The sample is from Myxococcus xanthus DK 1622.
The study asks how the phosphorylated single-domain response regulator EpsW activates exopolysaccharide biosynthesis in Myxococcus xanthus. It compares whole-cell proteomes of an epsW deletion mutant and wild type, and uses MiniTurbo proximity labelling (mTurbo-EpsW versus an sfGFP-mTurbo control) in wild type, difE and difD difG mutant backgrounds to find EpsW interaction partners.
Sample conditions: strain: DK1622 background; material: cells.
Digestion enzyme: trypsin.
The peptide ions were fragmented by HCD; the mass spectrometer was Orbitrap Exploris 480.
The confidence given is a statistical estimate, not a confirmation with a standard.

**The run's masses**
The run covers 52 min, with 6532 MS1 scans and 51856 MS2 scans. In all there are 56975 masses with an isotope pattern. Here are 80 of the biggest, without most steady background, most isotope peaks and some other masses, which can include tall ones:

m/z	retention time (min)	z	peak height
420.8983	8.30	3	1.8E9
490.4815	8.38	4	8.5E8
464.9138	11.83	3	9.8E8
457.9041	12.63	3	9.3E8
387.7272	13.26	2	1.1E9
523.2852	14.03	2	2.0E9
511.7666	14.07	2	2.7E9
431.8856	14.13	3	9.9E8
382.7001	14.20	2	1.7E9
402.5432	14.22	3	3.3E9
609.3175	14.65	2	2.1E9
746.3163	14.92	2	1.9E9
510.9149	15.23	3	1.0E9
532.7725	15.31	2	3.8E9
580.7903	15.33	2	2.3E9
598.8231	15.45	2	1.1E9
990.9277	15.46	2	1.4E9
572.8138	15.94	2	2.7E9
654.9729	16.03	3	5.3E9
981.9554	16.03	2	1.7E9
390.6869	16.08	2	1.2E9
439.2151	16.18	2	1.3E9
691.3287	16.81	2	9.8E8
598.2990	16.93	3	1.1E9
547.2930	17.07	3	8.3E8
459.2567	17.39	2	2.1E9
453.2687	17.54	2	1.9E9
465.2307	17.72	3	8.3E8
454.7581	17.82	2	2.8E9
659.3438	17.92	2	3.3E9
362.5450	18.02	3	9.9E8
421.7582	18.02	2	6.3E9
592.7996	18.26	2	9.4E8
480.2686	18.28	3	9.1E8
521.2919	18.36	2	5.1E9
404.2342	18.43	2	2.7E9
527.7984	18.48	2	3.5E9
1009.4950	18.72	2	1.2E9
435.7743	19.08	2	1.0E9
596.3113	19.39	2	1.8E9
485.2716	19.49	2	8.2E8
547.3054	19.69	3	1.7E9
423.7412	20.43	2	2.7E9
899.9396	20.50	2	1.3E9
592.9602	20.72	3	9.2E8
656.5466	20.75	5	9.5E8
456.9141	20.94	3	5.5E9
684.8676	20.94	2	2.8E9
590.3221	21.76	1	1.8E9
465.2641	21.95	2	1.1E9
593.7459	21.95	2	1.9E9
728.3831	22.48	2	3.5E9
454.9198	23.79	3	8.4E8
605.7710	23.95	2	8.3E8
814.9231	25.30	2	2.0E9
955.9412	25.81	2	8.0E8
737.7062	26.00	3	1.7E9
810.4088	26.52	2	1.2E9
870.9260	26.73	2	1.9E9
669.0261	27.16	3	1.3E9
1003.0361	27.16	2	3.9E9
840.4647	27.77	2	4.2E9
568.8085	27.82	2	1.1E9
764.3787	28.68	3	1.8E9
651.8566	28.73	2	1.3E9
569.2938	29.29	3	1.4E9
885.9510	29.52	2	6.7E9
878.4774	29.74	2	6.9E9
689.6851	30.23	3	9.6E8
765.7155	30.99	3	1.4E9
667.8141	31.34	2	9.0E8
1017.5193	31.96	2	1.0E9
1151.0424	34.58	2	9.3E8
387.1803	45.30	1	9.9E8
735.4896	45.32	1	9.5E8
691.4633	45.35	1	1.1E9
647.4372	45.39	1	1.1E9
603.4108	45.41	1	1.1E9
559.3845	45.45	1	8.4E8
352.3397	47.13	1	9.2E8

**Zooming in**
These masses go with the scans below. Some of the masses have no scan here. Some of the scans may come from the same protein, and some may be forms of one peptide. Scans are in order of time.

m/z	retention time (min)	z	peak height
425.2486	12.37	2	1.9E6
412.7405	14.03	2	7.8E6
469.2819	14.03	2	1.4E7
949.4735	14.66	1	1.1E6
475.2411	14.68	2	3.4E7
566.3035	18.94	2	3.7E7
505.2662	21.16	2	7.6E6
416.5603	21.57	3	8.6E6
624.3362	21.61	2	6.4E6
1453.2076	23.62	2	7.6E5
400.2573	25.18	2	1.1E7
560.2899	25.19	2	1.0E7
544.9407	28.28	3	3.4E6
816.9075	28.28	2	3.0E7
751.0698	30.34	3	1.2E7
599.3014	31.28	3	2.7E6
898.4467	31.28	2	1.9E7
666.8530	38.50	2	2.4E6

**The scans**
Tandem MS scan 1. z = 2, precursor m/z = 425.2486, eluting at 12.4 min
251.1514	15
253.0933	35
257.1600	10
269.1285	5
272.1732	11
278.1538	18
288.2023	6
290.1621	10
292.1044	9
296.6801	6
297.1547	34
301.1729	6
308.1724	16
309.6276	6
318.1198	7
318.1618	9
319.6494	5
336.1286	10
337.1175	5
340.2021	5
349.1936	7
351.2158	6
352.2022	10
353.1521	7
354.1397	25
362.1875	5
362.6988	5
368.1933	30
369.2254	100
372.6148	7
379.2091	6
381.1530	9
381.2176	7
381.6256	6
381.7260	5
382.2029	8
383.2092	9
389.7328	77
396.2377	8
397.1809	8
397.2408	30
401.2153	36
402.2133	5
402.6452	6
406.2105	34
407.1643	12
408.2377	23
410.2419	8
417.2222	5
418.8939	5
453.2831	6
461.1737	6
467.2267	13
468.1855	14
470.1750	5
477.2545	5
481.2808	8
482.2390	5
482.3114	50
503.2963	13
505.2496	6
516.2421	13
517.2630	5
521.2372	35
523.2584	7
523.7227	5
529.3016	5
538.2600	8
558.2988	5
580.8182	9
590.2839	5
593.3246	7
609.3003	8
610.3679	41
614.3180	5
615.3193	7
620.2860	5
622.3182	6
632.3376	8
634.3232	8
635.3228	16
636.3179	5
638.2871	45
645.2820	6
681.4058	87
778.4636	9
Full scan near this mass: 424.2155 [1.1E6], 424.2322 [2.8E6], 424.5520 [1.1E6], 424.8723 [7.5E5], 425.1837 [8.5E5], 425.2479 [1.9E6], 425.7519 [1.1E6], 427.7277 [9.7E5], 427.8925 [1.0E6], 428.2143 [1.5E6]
Ions assigned: {"y2 +PR": 272.1732, "y3 +P": 369.2254, "y4 +I": 482.3114, "y5 +Q": 610.3679, "y6 +A": 681.4058, "y7 +P": 778.4636, "y7^2+": 389.7328, "b4": 368.1933, "b5 +I": 481.2808, "y3-H2O": 351.2158, "y3-NH3": 352.2022, "y7-NH3^2+": 381.2176, "a5": 453.2831, "int PAQ": 297.1547, "int PAQI": 410.2419}
Best match: APAQIPPR (high)

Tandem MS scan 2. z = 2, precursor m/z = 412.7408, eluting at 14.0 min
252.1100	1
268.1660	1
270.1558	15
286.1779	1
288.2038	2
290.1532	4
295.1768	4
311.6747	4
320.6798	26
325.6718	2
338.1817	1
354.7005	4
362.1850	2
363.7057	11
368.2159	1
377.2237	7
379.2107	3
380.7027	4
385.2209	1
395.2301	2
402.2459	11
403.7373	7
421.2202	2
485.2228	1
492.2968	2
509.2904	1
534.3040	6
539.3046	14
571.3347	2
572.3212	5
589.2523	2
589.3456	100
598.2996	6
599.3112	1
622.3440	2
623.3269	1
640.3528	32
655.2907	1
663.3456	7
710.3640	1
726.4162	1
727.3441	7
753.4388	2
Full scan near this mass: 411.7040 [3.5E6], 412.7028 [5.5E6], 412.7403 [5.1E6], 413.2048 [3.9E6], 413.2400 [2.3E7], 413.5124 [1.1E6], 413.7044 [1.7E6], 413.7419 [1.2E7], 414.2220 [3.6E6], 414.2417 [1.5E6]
Ions assigned: {"y2 +LR": 288.2038, "y3 +N": 402.2459, "y4 +H": 539.3046, "y4^2+": 270.1558, "y5 +T": 640.3528, "y5^2+": 320.6798, "y6 +L": 753.4388, "y6^2+": 377.2237, "b3 +ALT": 286.1779, "y3-NH3": 385.2209, "y5-H2O": 622.3440, "y5-NH3": 623.3269, "y5-H2O^2+": 311.6747, "y6-H2O^2+": 368.2159, "b3-H2O": 268.1660, "p-H2O^2+": 403.7373, "int HN": 252.1100}
Best match: ALTHNLR (high)

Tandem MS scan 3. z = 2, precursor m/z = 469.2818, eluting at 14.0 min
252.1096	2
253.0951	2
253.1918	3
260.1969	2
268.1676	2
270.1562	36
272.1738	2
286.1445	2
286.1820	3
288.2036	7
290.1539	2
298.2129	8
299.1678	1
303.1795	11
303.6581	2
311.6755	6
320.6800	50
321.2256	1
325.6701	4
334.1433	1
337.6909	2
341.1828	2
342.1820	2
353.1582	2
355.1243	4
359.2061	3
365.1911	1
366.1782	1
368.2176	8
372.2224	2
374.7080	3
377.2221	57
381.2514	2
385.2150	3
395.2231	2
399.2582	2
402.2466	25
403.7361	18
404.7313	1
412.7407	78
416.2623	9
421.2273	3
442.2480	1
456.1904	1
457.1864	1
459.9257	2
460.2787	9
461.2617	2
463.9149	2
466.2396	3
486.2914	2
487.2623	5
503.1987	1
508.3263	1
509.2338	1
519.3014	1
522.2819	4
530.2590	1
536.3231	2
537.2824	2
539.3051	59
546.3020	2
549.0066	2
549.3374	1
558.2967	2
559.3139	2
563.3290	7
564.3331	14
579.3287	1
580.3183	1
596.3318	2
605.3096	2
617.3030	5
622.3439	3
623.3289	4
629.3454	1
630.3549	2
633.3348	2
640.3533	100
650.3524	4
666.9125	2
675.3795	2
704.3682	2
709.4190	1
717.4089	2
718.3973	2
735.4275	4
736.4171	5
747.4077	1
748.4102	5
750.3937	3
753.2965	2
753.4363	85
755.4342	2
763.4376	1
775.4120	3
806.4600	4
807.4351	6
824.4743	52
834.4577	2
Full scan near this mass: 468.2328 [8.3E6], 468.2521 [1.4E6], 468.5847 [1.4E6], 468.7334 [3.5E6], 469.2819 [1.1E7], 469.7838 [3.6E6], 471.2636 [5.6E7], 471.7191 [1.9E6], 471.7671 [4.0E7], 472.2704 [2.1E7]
Compared with scan 2, the neutral mass is about 113.08 Da heavier. The two peak together, so the shorter may have broken off the longer in the ion source. Shared peaks include that scan's y2, y3, y4, y4^2+, y5, y5^2+, y6 and y6^2+. Moved by the same mass: scan 2's b3 to 399.2582 (b4 here).
Ions assigned: {"y2 +LR": 288.2036, "y3 +N": 402.2466, "y4 +H": 539.3051, "y4^2+": 270.1562, "y5 +T": 640.3533, "y5^2+": 320.6800, "y6 +L": 753.4363, "y6^2+": 377.2221, "y7 +A": 824.4743, "y7^2+": 412.7407, "b3 +IAL": 298.2129, "b4 +T": 399.2582, "b5 +H": 536.3231, "y3-NH3": 385.2150, "y4-NH3": 522.2819, "y5-H2O": 622.3439, "y5-NH3": 623.3289, "y5-H2O^2+": 311.6755, "y6-H2O": 735.4275, "y6-NH3": 736.4171, "y6-H2O^2+": 368.2176, "y7-H2O": 806.4600, "y7-H2O^2+": 403.7361, "b4-H2O": 381.2514, "b6-NH3": 633.3348, "a5": 508.3263, "p-H2O^2+": 460.2787, "int HN": 252.1096, "int THN": 353.1582, "int HNL": 365.1911, "int LTHN": 466.2396}
Best match: IALTHNLR (high)

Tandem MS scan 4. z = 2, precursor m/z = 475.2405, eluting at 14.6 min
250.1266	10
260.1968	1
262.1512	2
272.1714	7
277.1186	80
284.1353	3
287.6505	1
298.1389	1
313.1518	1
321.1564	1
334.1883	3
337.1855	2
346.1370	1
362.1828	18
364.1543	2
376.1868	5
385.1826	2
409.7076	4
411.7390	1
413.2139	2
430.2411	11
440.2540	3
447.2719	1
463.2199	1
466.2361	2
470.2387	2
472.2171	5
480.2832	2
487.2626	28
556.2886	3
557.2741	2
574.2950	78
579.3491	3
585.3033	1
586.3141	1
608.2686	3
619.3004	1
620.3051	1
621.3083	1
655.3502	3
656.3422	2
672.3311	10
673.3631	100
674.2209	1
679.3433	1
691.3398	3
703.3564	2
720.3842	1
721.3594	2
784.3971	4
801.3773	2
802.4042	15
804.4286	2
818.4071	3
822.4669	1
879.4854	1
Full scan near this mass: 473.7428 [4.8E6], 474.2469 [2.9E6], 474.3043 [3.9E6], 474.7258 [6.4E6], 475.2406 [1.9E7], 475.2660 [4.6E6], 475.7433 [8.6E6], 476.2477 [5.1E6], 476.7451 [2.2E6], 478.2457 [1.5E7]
Ions assigned: {"y2 +SR": 262.1512, "y4 +PA": 430.2411, "y5 +G": 487.2626, "y6 +S": 574.2950, "y6^2+": 287.6505, "y7 +V": 673.3631, "y7^2+": 337.1855, "y8 +E": 802.4042, "b2 +FE": 277.1186, "b3 +V": 376.1868, "b4 +S": 463.2199, "y4-NH3": 413.2139, "y5-NH3": 470.2387, "y6-H2O": 556.2886, "y6-NH3": 557.2741, "y7-H2O": 655.3502, "y7-NH3": 656.3422, "y8-H2O": 784.3971, "p-H2O^2+": 466.2361, "int SGPA": 313.1518}
Best match: FEVSGPASR (high)

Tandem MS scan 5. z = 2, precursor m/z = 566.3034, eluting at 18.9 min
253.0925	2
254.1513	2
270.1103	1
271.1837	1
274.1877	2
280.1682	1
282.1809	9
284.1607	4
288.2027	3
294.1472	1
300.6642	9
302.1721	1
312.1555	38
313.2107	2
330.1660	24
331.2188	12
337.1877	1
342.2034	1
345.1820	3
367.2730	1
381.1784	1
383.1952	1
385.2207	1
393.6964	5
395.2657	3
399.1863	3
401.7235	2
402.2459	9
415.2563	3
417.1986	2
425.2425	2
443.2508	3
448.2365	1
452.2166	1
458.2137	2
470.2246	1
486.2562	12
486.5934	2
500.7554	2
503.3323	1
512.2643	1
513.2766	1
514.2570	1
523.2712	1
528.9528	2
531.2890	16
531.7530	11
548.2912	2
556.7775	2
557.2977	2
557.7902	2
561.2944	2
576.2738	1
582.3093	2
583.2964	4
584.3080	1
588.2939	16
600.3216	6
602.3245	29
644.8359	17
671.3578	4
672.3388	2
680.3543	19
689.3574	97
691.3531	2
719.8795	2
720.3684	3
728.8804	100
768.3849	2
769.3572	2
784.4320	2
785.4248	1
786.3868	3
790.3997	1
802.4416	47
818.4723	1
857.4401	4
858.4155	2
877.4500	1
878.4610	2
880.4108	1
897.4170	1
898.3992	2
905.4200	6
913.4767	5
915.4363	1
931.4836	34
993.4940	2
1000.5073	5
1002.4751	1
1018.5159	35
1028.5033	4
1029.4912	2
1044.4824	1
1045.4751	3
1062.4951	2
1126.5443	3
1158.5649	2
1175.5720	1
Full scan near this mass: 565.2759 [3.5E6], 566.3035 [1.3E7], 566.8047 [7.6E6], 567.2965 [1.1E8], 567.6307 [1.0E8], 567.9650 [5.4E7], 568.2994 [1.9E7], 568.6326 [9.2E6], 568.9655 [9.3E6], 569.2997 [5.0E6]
Ions assigned: {"y2 +LR": 288.2027, "y3 +N": 402.2459, "y4 +E": 531.2890, "y5 +A": 602.3245, "y6 +S": 689.3574, "y6^2+": 345.1820, "y7 +L": 802.4416, "y7^2+": 401.7235, "y8 +E": 931.4836, "y9 +S": 1018.5159, "b3 +LSE": 330.1660, "b4 +L": 443.2508, "y3-NH3": 385.2207, "y4-H2O": 513.2766, "y4-NH3": 514.2570, "y7-H2O": 784.4320, "y8-H2O": 913.4767, "y9-H2O": 1000.5073, "y9-H2O^2+": 500.7554, "b3-H2O": 312.1555, "b4-H2O": 425.2425, "a3": 302.1721, "a4": 415.2563, "p-H2O^2+": 557.2977, "p-NH3^2+": 557.7902, "int SELS": 417.1986}
Best match: LSELSAENLR (high)
Further peaks fit a co-eluting peptide: DKPAILFEGEPGDRR/3 at m/z 567.30, with y2 331.2188, y5 600.3216, y7 786.3868, y9 1062.4951, y10 1175.5720

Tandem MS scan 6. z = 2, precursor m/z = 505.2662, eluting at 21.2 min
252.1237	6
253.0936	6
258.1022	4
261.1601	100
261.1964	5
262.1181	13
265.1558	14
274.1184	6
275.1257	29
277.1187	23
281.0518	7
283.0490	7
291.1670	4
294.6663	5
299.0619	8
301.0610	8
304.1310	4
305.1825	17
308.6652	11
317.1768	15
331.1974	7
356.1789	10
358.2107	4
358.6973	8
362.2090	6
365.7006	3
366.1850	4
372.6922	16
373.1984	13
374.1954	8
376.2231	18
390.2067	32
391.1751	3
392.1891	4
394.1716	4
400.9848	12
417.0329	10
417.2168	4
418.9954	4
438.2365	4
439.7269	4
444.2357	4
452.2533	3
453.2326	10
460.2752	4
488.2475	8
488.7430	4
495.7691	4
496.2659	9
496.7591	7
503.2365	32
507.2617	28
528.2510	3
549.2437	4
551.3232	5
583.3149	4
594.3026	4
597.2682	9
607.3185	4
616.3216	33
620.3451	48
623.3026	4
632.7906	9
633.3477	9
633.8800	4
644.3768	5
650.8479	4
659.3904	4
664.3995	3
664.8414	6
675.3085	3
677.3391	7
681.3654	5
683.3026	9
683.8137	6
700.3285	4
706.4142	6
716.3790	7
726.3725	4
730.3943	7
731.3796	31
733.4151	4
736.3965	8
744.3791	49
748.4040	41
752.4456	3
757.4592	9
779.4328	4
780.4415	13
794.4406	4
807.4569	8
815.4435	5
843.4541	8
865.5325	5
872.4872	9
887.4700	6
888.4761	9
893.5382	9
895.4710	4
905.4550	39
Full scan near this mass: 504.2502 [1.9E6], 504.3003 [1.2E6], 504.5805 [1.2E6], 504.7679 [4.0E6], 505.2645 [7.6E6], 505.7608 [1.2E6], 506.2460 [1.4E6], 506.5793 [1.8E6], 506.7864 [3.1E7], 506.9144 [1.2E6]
Ions assigned: {"y3 +TGK": 305.1825, "y4 +A": 376.2231, "y5 +M": 507.2617, "y6 +L": 620.3451, "y7 +Q": 748.4040, "y8 +F": 895.4710, "b2 +NF": 262.1181, "y4-H2O": 358.2107, "y7-H2O": 730.3943, "y7-NH3": 731.3796, "y7-H2O^2+": 365.7006, "y8-NH3^2+": 439.7269, "int MAT": 304.1310, "int LMAT": 417.2168}
Best match: NFQLMATGK (fairly high)

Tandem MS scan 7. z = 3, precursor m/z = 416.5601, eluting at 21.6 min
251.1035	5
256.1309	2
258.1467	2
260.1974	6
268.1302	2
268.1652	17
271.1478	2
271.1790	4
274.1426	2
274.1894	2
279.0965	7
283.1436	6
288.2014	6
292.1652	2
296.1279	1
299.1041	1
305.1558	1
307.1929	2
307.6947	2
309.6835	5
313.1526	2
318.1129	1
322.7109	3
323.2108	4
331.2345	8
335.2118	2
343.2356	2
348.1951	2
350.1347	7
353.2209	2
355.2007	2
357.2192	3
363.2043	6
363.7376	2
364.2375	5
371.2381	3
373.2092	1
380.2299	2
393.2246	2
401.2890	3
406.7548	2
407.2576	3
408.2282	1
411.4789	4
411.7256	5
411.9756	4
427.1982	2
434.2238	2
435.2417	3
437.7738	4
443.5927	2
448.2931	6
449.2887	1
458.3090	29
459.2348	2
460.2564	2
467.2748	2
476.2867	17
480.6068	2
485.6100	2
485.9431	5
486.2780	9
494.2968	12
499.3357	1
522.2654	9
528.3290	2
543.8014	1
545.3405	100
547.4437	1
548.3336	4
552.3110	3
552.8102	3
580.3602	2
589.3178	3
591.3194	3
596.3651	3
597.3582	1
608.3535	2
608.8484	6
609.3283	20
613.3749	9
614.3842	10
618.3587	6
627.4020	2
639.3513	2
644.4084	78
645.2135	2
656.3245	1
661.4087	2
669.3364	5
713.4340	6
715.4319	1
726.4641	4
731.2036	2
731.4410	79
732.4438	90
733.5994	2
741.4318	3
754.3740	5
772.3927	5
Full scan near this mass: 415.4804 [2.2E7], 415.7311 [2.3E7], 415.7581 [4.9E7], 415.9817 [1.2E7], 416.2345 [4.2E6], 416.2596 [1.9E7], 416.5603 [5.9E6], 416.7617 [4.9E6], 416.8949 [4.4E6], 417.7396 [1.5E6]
Ions assigned: {"y2 +LK": 260.1974, "y3 +A": 331.2345, "y4 +Y": 494.2968, "y5 +D": 609.3283, "y6 +Y": 772.3927, "b2 +KY": 292.1652, "b3 +A": 363.2043, "b4 +I": 476.2867, "b5 +Y": 639.3513, "b6 +D": 754.3740, "y5-H2O": 591.3194, "a3": 335.2118, "a4": 448.2931}
Best match: KYAIYDYALK (fairly high)
Further peaks fit a co-eluting peptide: WEKLDNFINRPVK/4 at m/z 415.48, with y3 343.2356, y4 499.3357, y5 613.3749, y6 726.4641

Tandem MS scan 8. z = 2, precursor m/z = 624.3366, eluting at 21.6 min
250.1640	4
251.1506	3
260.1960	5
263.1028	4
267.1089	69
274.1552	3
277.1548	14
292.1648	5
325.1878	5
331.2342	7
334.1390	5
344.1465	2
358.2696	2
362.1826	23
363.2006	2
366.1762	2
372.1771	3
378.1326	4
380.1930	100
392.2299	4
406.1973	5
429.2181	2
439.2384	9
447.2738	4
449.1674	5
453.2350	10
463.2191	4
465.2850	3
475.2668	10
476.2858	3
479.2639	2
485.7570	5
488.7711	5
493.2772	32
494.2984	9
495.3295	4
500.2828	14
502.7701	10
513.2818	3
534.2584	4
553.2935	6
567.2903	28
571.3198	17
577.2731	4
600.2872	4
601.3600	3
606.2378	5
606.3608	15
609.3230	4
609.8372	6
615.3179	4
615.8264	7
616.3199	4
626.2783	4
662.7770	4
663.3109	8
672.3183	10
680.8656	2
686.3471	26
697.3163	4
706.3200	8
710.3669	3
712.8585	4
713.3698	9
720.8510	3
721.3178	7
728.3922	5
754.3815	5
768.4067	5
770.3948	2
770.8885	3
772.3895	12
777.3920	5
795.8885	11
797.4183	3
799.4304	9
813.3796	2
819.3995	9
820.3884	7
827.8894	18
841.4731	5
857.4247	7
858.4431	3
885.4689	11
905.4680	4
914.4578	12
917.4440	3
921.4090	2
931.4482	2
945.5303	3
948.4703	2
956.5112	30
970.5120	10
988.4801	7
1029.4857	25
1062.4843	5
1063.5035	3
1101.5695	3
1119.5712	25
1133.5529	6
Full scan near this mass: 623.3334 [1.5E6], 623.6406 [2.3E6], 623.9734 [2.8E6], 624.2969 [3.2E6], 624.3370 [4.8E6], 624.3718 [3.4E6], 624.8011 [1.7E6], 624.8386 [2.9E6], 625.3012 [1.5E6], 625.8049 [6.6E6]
The same neutral mass as scan 7, in a different charge state and at about the same time. The peaks in common include scan 7's b3, b4, b6, y2, y3, y4, y5 and y6.
Ions assigned: {"y2 +LK": 260.1960, "y3 +A": 331.2342, "y4 +Y": 494.2984, "y5 +D": 609.3230, "y6 +Y": 772.3895, "y7 +I": 885.4689, "y8 +A": 956.5112, "y9 +Y": 1119.5712, "b2 +KY": 292.1648, "b3 +A": 363.2006, "b4 +I": 476.2858, "b6 +YD": 754.3815, "b7 +Y": 917.4440, "b8 +A": 988.4801, "b9 +L": 1101.5695, "b2-H2O": 274.1552, "p-NH3^2+": 615.8264}
Best match: KYAIYDYALK (high)
Further peaks fit a co-eluting peptide: AFDDLDAPVER/2 at m/z 624.30, with b3 334.1390, b4 449.1674, y4 500.2828, y5 571.3198, y6 686.3471, y7 799.4304, y8 914.4578, y9 1029.4857

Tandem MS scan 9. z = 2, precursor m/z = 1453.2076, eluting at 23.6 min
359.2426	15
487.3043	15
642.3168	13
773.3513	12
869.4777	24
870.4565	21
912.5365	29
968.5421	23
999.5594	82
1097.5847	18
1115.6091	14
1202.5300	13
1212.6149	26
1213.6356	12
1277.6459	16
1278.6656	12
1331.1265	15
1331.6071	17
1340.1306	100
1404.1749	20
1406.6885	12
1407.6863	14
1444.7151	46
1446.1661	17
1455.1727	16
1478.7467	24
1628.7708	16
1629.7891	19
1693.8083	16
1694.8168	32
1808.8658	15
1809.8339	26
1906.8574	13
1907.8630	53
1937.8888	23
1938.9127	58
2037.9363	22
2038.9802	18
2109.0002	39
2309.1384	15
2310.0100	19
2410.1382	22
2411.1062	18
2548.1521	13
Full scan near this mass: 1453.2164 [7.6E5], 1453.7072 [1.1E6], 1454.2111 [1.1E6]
Ions assigned: {"y3 +AIR": 359.2426, "y4 +Q": 487.3043, "y8": 912.5365, "y9 +S": 999.5594, "y11 +YD": 1277.6459, "y12 +E": 1406.6885, "y15 +SEA": 1693.8083, "y17 +ED": 1937.8888, "b9": 869.4777, "b10 +V": 968.5421, "b11 +E": 1097.5847, "b12 +D": 1212.6149, "b16": 1628.7708, "b18 +YD": 1906.8574, "y25-NH3^2+": 1331.1265, "p-NH3^2+": 1444.7151, "y12 iso1": 1407.6863, "y15 iso1": 1694.8168}
Best match: VKPTATAEAVEDSEAEYDSPNTLQAIR (fairly high)

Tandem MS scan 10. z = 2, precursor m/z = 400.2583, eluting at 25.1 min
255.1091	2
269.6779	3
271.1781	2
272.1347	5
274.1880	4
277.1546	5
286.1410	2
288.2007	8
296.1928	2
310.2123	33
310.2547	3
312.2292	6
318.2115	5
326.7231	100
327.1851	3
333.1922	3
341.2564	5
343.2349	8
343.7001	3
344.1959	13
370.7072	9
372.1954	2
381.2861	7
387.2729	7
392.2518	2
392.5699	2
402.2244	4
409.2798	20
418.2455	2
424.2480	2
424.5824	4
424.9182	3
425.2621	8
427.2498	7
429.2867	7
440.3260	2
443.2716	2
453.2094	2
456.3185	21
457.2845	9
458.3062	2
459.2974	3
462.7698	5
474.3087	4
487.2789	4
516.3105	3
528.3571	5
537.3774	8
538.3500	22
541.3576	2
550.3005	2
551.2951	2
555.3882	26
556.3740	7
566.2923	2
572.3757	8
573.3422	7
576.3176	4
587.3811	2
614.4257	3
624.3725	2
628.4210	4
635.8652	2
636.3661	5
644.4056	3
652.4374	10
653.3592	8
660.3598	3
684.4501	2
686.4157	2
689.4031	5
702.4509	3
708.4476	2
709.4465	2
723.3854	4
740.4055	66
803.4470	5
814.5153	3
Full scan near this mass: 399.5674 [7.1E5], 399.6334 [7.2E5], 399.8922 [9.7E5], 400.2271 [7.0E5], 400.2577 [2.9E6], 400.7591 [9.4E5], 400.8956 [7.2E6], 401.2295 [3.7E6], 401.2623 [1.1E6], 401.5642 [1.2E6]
Ions assigned: {"y3 +VKP": 343.2349, "y4 +I": 456.3185, "y5 +V": 555.3882, "y6 +P": 652.4374, "y6^2+": 326.7231, "b3 +FPV": 344.1959, "b4 +I": 457.2845, "b6 +VK": 684.4501, "y5-NH3": 538.3500, "y6-NH3^2+": 318.2115, "a4": 429.2867, "int PVI": 310.2123, "int VIV": 312.2292, "int IVK": 341.2564, "int PVIV": 409.2798, "int VIVK": 440.3260, "int PVIVK": 537.3774}
Best match: FPVIVKP (high)

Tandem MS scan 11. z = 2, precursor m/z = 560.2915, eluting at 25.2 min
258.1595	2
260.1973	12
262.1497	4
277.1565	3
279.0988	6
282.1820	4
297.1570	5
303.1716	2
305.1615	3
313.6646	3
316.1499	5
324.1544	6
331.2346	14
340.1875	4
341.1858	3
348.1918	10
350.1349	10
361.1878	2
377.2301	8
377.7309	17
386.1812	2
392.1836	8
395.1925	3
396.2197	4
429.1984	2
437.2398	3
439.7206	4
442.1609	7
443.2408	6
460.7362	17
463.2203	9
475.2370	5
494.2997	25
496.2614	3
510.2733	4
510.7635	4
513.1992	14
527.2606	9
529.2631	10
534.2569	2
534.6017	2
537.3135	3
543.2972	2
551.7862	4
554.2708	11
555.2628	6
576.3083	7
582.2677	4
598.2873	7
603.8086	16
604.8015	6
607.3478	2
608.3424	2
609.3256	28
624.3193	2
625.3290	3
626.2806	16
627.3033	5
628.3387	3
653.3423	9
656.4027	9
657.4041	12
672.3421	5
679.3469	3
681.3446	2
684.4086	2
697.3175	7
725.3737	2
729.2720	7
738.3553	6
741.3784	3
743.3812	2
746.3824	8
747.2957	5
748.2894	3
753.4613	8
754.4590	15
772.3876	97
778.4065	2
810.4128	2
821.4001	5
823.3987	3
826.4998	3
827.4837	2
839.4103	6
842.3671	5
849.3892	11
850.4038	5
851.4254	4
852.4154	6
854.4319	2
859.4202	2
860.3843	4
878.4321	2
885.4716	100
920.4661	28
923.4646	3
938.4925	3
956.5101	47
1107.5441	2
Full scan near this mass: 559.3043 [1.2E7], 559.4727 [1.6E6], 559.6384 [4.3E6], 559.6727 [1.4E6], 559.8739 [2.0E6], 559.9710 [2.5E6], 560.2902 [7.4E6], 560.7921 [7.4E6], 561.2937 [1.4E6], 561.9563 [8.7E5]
Against scan 7, the neutral mass is about 128.09 Da lighter. The peaks in common include scan 7's y2, y3, y4, y5 and y6. Shifted by that mass: scan 7's b4 to 348.1918 (b3 here), b6 to 626.2806 (b5 here).
Ions assigned: {"y2 +LK": 260.1973, "y3 +A": 331.2346, "y4 +Y": 494.2997, "y5 +D": 609.3256, "y6 +Y": 772.3876, "y7 +I": 885.4716, "y7^2+": 443.2408, "y8 +A": 956.5101, "b3 +YAI": 348.1918, "b5 +YD": 626.2806, "b7 +YA": 860.3843, "y8-H2O": 938.4925, "b7-H2O": 842.3671, "a5": 598.2873, "int IY": 277.1565, "int YD": 279.0988, "int DYA": 350.1349, "int IYD": 392.1836, "int YDY": 442.1609, "int AIYD": 463.2203, "int YDYA": 513.1992}
Best match: YAIYDYALK (high)

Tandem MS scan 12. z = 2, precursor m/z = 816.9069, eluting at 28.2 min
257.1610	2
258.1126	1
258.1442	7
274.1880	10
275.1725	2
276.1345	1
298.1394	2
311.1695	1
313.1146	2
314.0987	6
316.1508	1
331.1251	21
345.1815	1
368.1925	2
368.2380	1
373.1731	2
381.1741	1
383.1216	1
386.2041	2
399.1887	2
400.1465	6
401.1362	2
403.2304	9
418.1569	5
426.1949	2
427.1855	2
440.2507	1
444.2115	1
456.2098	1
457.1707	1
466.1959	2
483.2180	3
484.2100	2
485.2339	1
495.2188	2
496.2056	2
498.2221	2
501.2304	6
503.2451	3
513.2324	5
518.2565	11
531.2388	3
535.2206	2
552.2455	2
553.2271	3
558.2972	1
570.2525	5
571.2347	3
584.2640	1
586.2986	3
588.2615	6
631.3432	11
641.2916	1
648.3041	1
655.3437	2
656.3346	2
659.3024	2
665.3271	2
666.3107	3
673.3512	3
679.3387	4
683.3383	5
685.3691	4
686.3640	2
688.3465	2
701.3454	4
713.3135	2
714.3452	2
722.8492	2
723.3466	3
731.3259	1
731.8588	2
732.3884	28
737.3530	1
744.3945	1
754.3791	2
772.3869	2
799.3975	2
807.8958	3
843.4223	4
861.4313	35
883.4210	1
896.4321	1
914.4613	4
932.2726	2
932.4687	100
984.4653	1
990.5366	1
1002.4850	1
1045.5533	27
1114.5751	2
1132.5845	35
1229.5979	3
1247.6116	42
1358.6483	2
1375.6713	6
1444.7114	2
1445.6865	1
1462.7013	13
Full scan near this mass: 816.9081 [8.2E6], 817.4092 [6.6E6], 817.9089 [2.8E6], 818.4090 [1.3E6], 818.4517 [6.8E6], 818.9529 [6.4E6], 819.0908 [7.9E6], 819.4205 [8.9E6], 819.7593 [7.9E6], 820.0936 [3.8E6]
Ions assigned: {"y2 +VR": 274.1880, "y3 +E": 403.2304, "y4 +D": 518.2565, "y5 +L": 631.3432, "y6 +T": 732.3884, "y7 +E": 861.4313, "y8 +A": 932.4687, "y9 +I": 1045.5533, "y10 +S": 1132.5845, "y11 +D": 1247.6116, "y12 +Q": 1375.6713, "y13 +S": 1462.7013, "y13^2+": 731.8588, "b3 +GIS": 258.1442, "b4 +Q": 386.2041, "b5 +D": 501.2304, "b6 +S": 588.2615, "b7 +I": 701.3454, "b8 +A": 772.3869, "y2-NH3": 257.1610, "y7-H2O": 843.4223, "y8-H2O": 914.4613, "y10-H2O": 1114.5751, "y11-H2O": 1229.5979, "y12-NH3": 1358.6483, "y12-H2O^2+": 679.3387, "y13-NH3": 1445.6865, "y13-H2O^2+": 722.8492, "y13-NH3^2+": 723.3466, "b4-H2O": 368.1925, "b5-H2O": 483.2180, "b6-H2O": 570.2525, "b6-NH3": 571.2347, "b7-H2O": 683.3383, "b8-H2O": 754.3791, "b9-H2O": 883.4210, "b10-H2O": 984.4653, "a7": 673.3512, "p-H2O^2+": 807.8958, "int DSI-H2O": 298.1394, "int SQD-H2O": 313.1146, "int DSI": 316.1508, "int SQD": 331.1251, "int SQDS": 418.1569, "int ISQD": 444.2115}
Best match: GISQDSIAETLDEVR (high)

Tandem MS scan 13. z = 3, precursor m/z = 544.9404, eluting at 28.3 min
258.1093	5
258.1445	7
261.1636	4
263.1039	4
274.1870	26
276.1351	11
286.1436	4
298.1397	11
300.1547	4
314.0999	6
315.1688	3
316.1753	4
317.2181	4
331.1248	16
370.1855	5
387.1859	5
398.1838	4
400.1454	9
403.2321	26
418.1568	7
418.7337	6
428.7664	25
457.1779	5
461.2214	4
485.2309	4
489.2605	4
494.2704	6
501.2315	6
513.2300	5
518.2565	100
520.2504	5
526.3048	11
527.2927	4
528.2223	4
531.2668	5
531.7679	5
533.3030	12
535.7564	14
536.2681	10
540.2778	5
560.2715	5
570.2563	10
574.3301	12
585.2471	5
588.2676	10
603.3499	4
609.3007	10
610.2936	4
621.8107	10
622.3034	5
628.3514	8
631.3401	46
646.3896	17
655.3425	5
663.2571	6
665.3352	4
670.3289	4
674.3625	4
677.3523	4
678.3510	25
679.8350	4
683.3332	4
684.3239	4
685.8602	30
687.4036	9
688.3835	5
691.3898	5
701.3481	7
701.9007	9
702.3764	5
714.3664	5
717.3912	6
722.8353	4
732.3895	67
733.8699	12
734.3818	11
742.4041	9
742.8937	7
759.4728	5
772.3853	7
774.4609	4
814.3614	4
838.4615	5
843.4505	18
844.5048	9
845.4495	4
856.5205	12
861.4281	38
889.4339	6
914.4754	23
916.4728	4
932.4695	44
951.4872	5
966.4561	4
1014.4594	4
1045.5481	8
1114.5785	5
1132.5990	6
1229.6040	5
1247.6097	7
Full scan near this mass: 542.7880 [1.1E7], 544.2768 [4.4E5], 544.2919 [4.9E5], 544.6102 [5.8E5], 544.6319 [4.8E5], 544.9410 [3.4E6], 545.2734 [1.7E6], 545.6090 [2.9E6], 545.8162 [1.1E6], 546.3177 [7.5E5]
Same neutral mass as scan 12, in a different charge state and at about the same time. Recurring here: scan 12's y4, y5, y6, y7, y8, y9, y10 and y11.
Ions assigned: {"y2 +VR": 274.1870, "y3 +E": 403.2321, "y4 +D": 518.2565, "y5 +L": 631.3401, "y5^2+": 316.1753, "y6 +T": 732.3895, "y7 +E": 861.4281, "y8 +A": 932.4695, "y9 +I": 1045.5481, "y10 +S": 1132.5990, "y11 +D": 1247.6097, "b3 +GIS": 258.1445, "b5 +QD": 501.2315, "b6 +S": 588.2676, "b7 +I": 701.3481, "b8 +A": 772.3853, "y10-H2O": 1114.5785, "y11-H2O": 1229.6040, "y12-NH3^2+": 679.8350, "b6-H2O": 570.2563, "b7-H2O": 683.3332, "b7-NH3": 684.3239, "a6": 560.2715, "int SQD": 331.1248, "int DSIA": 387.1859, "int SQDS": 418.1568}
Best match: GISQDSIAETLDEVR (high)

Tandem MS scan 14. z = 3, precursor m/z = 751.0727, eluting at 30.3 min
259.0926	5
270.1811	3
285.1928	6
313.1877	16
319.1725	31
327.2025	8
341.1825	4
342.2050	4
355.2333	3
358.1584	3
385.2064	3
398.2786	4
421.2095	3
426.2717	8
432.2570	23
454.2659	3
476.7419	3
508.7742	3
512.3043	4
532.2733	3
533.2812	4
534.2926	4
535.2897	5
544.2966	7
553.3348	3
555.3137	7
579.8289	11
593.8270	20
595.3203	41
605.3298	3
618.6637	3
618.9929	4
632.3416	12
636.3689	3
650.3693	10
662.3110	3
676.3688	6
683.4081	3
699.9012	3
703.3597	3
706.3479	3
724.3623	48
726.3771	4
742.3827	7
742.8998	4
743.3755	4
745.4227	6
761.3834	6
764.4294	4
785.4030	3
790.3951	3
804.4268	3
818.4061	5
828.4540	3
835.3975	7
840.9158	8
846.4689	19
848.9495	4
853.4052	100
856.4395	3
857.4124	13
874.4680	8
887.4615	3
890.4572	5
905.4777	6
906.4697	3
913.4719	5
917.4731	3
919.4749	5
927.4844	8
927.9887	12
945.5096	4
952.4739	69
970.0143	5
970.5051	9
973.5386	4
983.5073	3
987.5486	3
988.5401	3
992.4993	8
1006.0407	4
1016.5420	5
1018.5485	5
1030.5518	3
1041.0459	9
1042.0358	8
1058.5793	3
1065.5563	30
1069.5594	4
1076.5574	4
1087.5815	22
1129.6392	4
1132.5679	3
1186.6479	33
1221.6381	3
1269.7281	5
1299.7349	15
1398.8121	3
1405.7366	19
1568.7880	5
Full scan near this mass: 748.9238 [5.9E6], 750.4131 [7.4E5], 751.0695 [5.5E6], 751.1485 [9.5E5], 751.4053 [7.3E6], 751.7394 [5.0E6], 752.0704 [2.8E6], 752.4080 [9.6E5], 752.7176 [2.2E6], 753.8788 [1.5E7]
Ions assigned: {"y3 +SGR": 319.1725, "y4 +I": 432.2570, "y5 +Y": 595.3203, "y6 +E": 724.3623, "y7 +E": 853.4052, "y8 +V": 952.4739, "y8^2+": 476.7419, "y9 +L": 1065.5563, "y9^2+": 533.2812, "y11 +GV": 1221.6381, "y13 +PS": 1405.7366, "y13^2+": 703.3597, "y14 +Y": 1568.7880, "y15^2+ +K": 848.9495, "y16^2+ +E": 913.4719, "y17^2+ +L": 970.0143, "y19^2+ +AA": 1041.0459, "y20^2+ +A": 1076.5574, "b4": 313.1877, "b5 +L": 426.2717, "b6 +E": 555.3137, "b7 +K": 683.4081, "b7^2+": 342.2050, "b8 +Y": 846.4689, "b10 +PS": 1030.5518, "b11 +G": 1087.5815, "b11^2+": 544.2966, "b12 +V": 1186.6479, "b12^2+": 593.8270, "b13 +L": 1299.7349, "b13^2+": 650.3693, "b14 +V": 1398.8121, "b14^2+": 699.9012, "b15^2+ +E": 764.4294, "y6-H2O": 706.3479, "y7-H2O": 835.3975, "b8-H2O": 828.4540, "b11-H2O": 1069.5594, "b11-H2O^2+": 535.2897, "a4": 285.1928, "a5": 398.2786, "int EE": 259.0926, "int GVL": 270.1811, "int AAAL": 327.2025, "int PSGV": 341.1825, "int VEE": 358.1584, "int AALE": 385.2064, "int EKY": 421.2095, "int PSGVL": 454.2659, "int LEKY": 534.2926, "int PSGVLV": 553.3348}
Best match: VAAALEKYPSGVLVEEYISGR (high)

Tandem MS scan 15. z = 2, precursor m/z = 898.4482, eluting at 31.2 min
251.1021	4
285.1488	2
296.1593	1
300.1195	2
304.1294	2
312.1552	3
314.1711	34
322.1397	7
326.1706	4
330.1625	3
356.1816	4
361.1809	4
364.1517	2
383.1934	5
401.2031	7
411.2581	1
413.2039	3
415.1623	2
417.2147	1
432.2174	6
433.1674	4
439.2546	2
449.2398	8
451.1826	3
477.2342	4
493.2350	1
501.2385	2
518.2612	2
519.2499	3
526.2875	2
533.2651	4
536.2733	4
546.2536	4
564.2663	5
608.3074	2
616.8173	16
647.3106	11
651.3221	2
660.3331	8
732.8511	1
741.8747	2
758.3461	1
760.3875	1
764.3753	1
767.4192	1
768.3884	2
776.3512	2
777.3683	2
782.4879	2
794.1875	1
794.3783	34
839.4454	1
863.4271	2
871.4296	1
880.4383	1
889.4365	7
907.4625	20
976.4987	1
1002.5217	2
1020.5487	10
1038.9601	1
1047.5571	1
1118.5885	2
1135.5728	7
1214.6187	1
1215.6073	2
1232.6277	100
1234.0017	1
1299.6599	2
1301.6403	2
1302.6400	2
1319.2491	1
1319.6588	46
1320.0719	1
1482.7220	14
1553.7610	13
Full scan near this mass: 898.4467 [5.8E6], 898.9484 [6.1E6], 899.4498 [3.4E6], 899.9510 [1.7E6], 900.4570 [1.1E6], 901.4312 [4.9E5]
Ions assigned: {"y3 +EGR": 361.1809, "y4 +A": 432.2174, "y5 +T": 533.2651, "y6 +N": 647.3106, "y7 +F": 794.3783, "y8 +I": 907.4625, "y9 +L": 1020.5487, "y10 +D": 1135.5728, "y11 +P": 1232.6277, "y11^2+": 616.8173, "y12 +S": 1319.6588, "y12^2+": 660.3331, "y13 +Y": 1482.7220, "y14 +A": 1553.7610, "b3 +LEA": 314.1711, "b4 +Y": 477.2342, "b5 +S": 564.2663, "b7 +PD": 776.3512, "b8 +L": 889.4365, "b9 +I": 1002.5217, "y11-H2O": 1214.6187, "y11-NH3": 1215.6073, "y11-NH3^2+": 608.3074, "y12-H2O": 1301.6403, "y12-NH3": 1302.6400, "y12-H2O^2+": 651.3221, "b3-H2O": 296.1593, "b5-H2O": 546.2536, "a4": 449.2398, "a5": 536.2733, "int YS": 251.1021, "int SPD": 300.1195, "int AYS-H2O": 304.1294, "int AYS": 322.1397, "int PDL": 326.1706, "int EAY": 364.1517, "int SPDL": 413.2039, "int PDLI": 439.2546, "int EAYS": 451.1826}
Best match: LEAYSPDLIFNTAEGR (high)

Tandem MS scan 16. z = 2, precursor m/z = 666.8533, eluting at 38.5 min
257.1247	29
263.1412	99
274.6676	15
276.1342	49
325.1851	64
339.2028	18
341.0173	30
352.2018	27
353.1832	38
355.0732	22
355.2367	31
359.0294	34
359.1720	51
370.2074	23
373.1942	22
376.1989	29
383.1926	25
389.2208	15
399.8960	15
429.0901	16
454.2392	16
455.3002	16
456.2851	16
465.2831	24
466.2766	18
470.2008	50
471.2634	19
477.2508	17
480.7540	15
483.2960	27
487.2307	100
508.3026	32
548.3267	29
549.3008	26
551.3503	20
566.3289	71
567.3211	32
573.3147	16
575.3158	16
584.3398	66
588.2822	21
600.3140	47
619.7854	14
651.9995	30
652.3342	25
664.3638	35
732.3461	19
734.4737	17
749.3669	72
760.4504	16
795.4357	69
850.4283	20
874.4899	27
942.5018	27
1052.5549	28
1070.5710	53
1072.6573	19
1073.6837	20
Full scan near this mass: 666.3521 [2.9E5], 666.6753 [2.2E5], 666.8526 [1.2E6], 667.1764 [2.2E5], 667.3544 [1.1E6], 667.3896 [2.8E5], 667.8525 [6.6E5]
Ions assigned: {"y2 +LM": 263.1412, "y6": 749.3669, "y7 +T": 850.4283, "b3 +QAG": 257.1247, "b4 +I": 370.2074, "b5 +L": 483.2960, "b6 +T": 584.3398, "b8 +PN": 795.4357, "b9 +F": 942.5018, "b10 +Q": 1070.5710, "y6-NH3": 732.3461, "b4-H2O": 352.2018, "b4-NH3": 353.1832, "b5-H2O": 465.2831, "b6-H2O": 566.3289, "b6-NH3": 567.3211, "b7-NH3": 664.3638, "b10-H2O": 1052.5549, "a5": 455.3002, "int FQ": 276.1342, "int AGIL": 355.2367, "int PNF": 359.1720, "int FQL": 389.2208, "int PNFQ": 487.2307, "int PNFQL": 600.3140}
Best match: QAGILTPNFQLM (high)

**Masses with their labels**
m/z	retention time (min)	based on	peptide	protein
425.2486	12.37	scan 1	APAQIPPR	D-alanine-D-alanine ligase family protein (Q1D4Z8)
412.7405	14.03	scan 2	ALTHNLR	D-alanine-D-alanine ligase family protein (Q1D4Z8)
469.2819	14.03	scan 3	IALTHNLR	D-alanine-D-alanine ligase family protein (Q1D4Z8)
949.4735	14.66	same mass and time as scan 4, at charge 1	FEVSGPASR	D-alanine-D-alanine ligase family protein (Q1D4Z8)
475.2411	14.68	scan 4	FEVSGPASR	D-alanine-D-alanine ligase family protein (Q1D4Z8)
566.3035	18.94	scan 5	LSELSAENLR	D-alanine-D-alanine ligase family protein (Q1D4Z8)
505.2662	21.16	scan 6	NFQLMATGK	D-alanine-D-alanine ligase family protein (Q1D4Z8)
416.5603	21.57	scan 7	KYAIYDYALK	D-alanine-D-alanine ligase family protein (Q1D4Z8)
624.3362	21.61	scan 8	KYAIYDYALK	D-alanine-D-alanine ligase family protein (Q1D4Z8)
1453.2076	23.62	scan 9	VKPTATAEAVEDSEAEYDSPNTLQAIR	D-alanine-D-alanine ligase family protein (Q1D4Z8)
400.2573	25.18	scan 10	FPVIVKP	D-alanine-D-alanine ligase family protein (Q1D4Z8)
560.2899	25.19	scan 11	YAIYDYALK	D-alanine-D-alanine ligase family protein (Q1D4Z8)
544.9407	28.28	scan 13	GISQDSIAETLDEVR	D-alanine-D-alanine ligase family protein (Q1D4Z8)
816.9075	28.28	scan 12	GISQDSIAETLDEVR	D-alanine-D-alanine ligase family protein (Q1D4Z8)
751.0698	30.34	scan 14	VAAALEKYPSGVLVEEYISGR	D-alanine-D-alanine ligase family protein (Q1D4Z8)
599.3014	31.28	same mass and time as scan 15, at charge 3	LEAYSPDLIFNTAEGR	D-alanine-D-alanine ligase family protein (Q1D4Z8)
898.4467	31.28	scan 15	LEAYSPDLIFNTAEGR	D-alanine-D-alanine ligase family protein (Q1D4Z8)
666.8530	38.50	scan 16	QAGILTPNFQLM	D-alanine-D-alanine ligase family protein (Q1D4Z8)

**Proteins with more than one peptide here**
- Scans 1, 2, 3, 4, 5, 6, 7, 8, 9, 10, 11, 12, 13, 14, 15 and 16: 14 peptides of D-alanine-D-alanine ligase family protein (MXAN_4097, Q1D4Z8). These scans cover residues 3-10, 43-51, 56-71, 128-144, 152-166, 169-189, 223-232, 243-250, 357-383 and 464-479 of its 729 residues.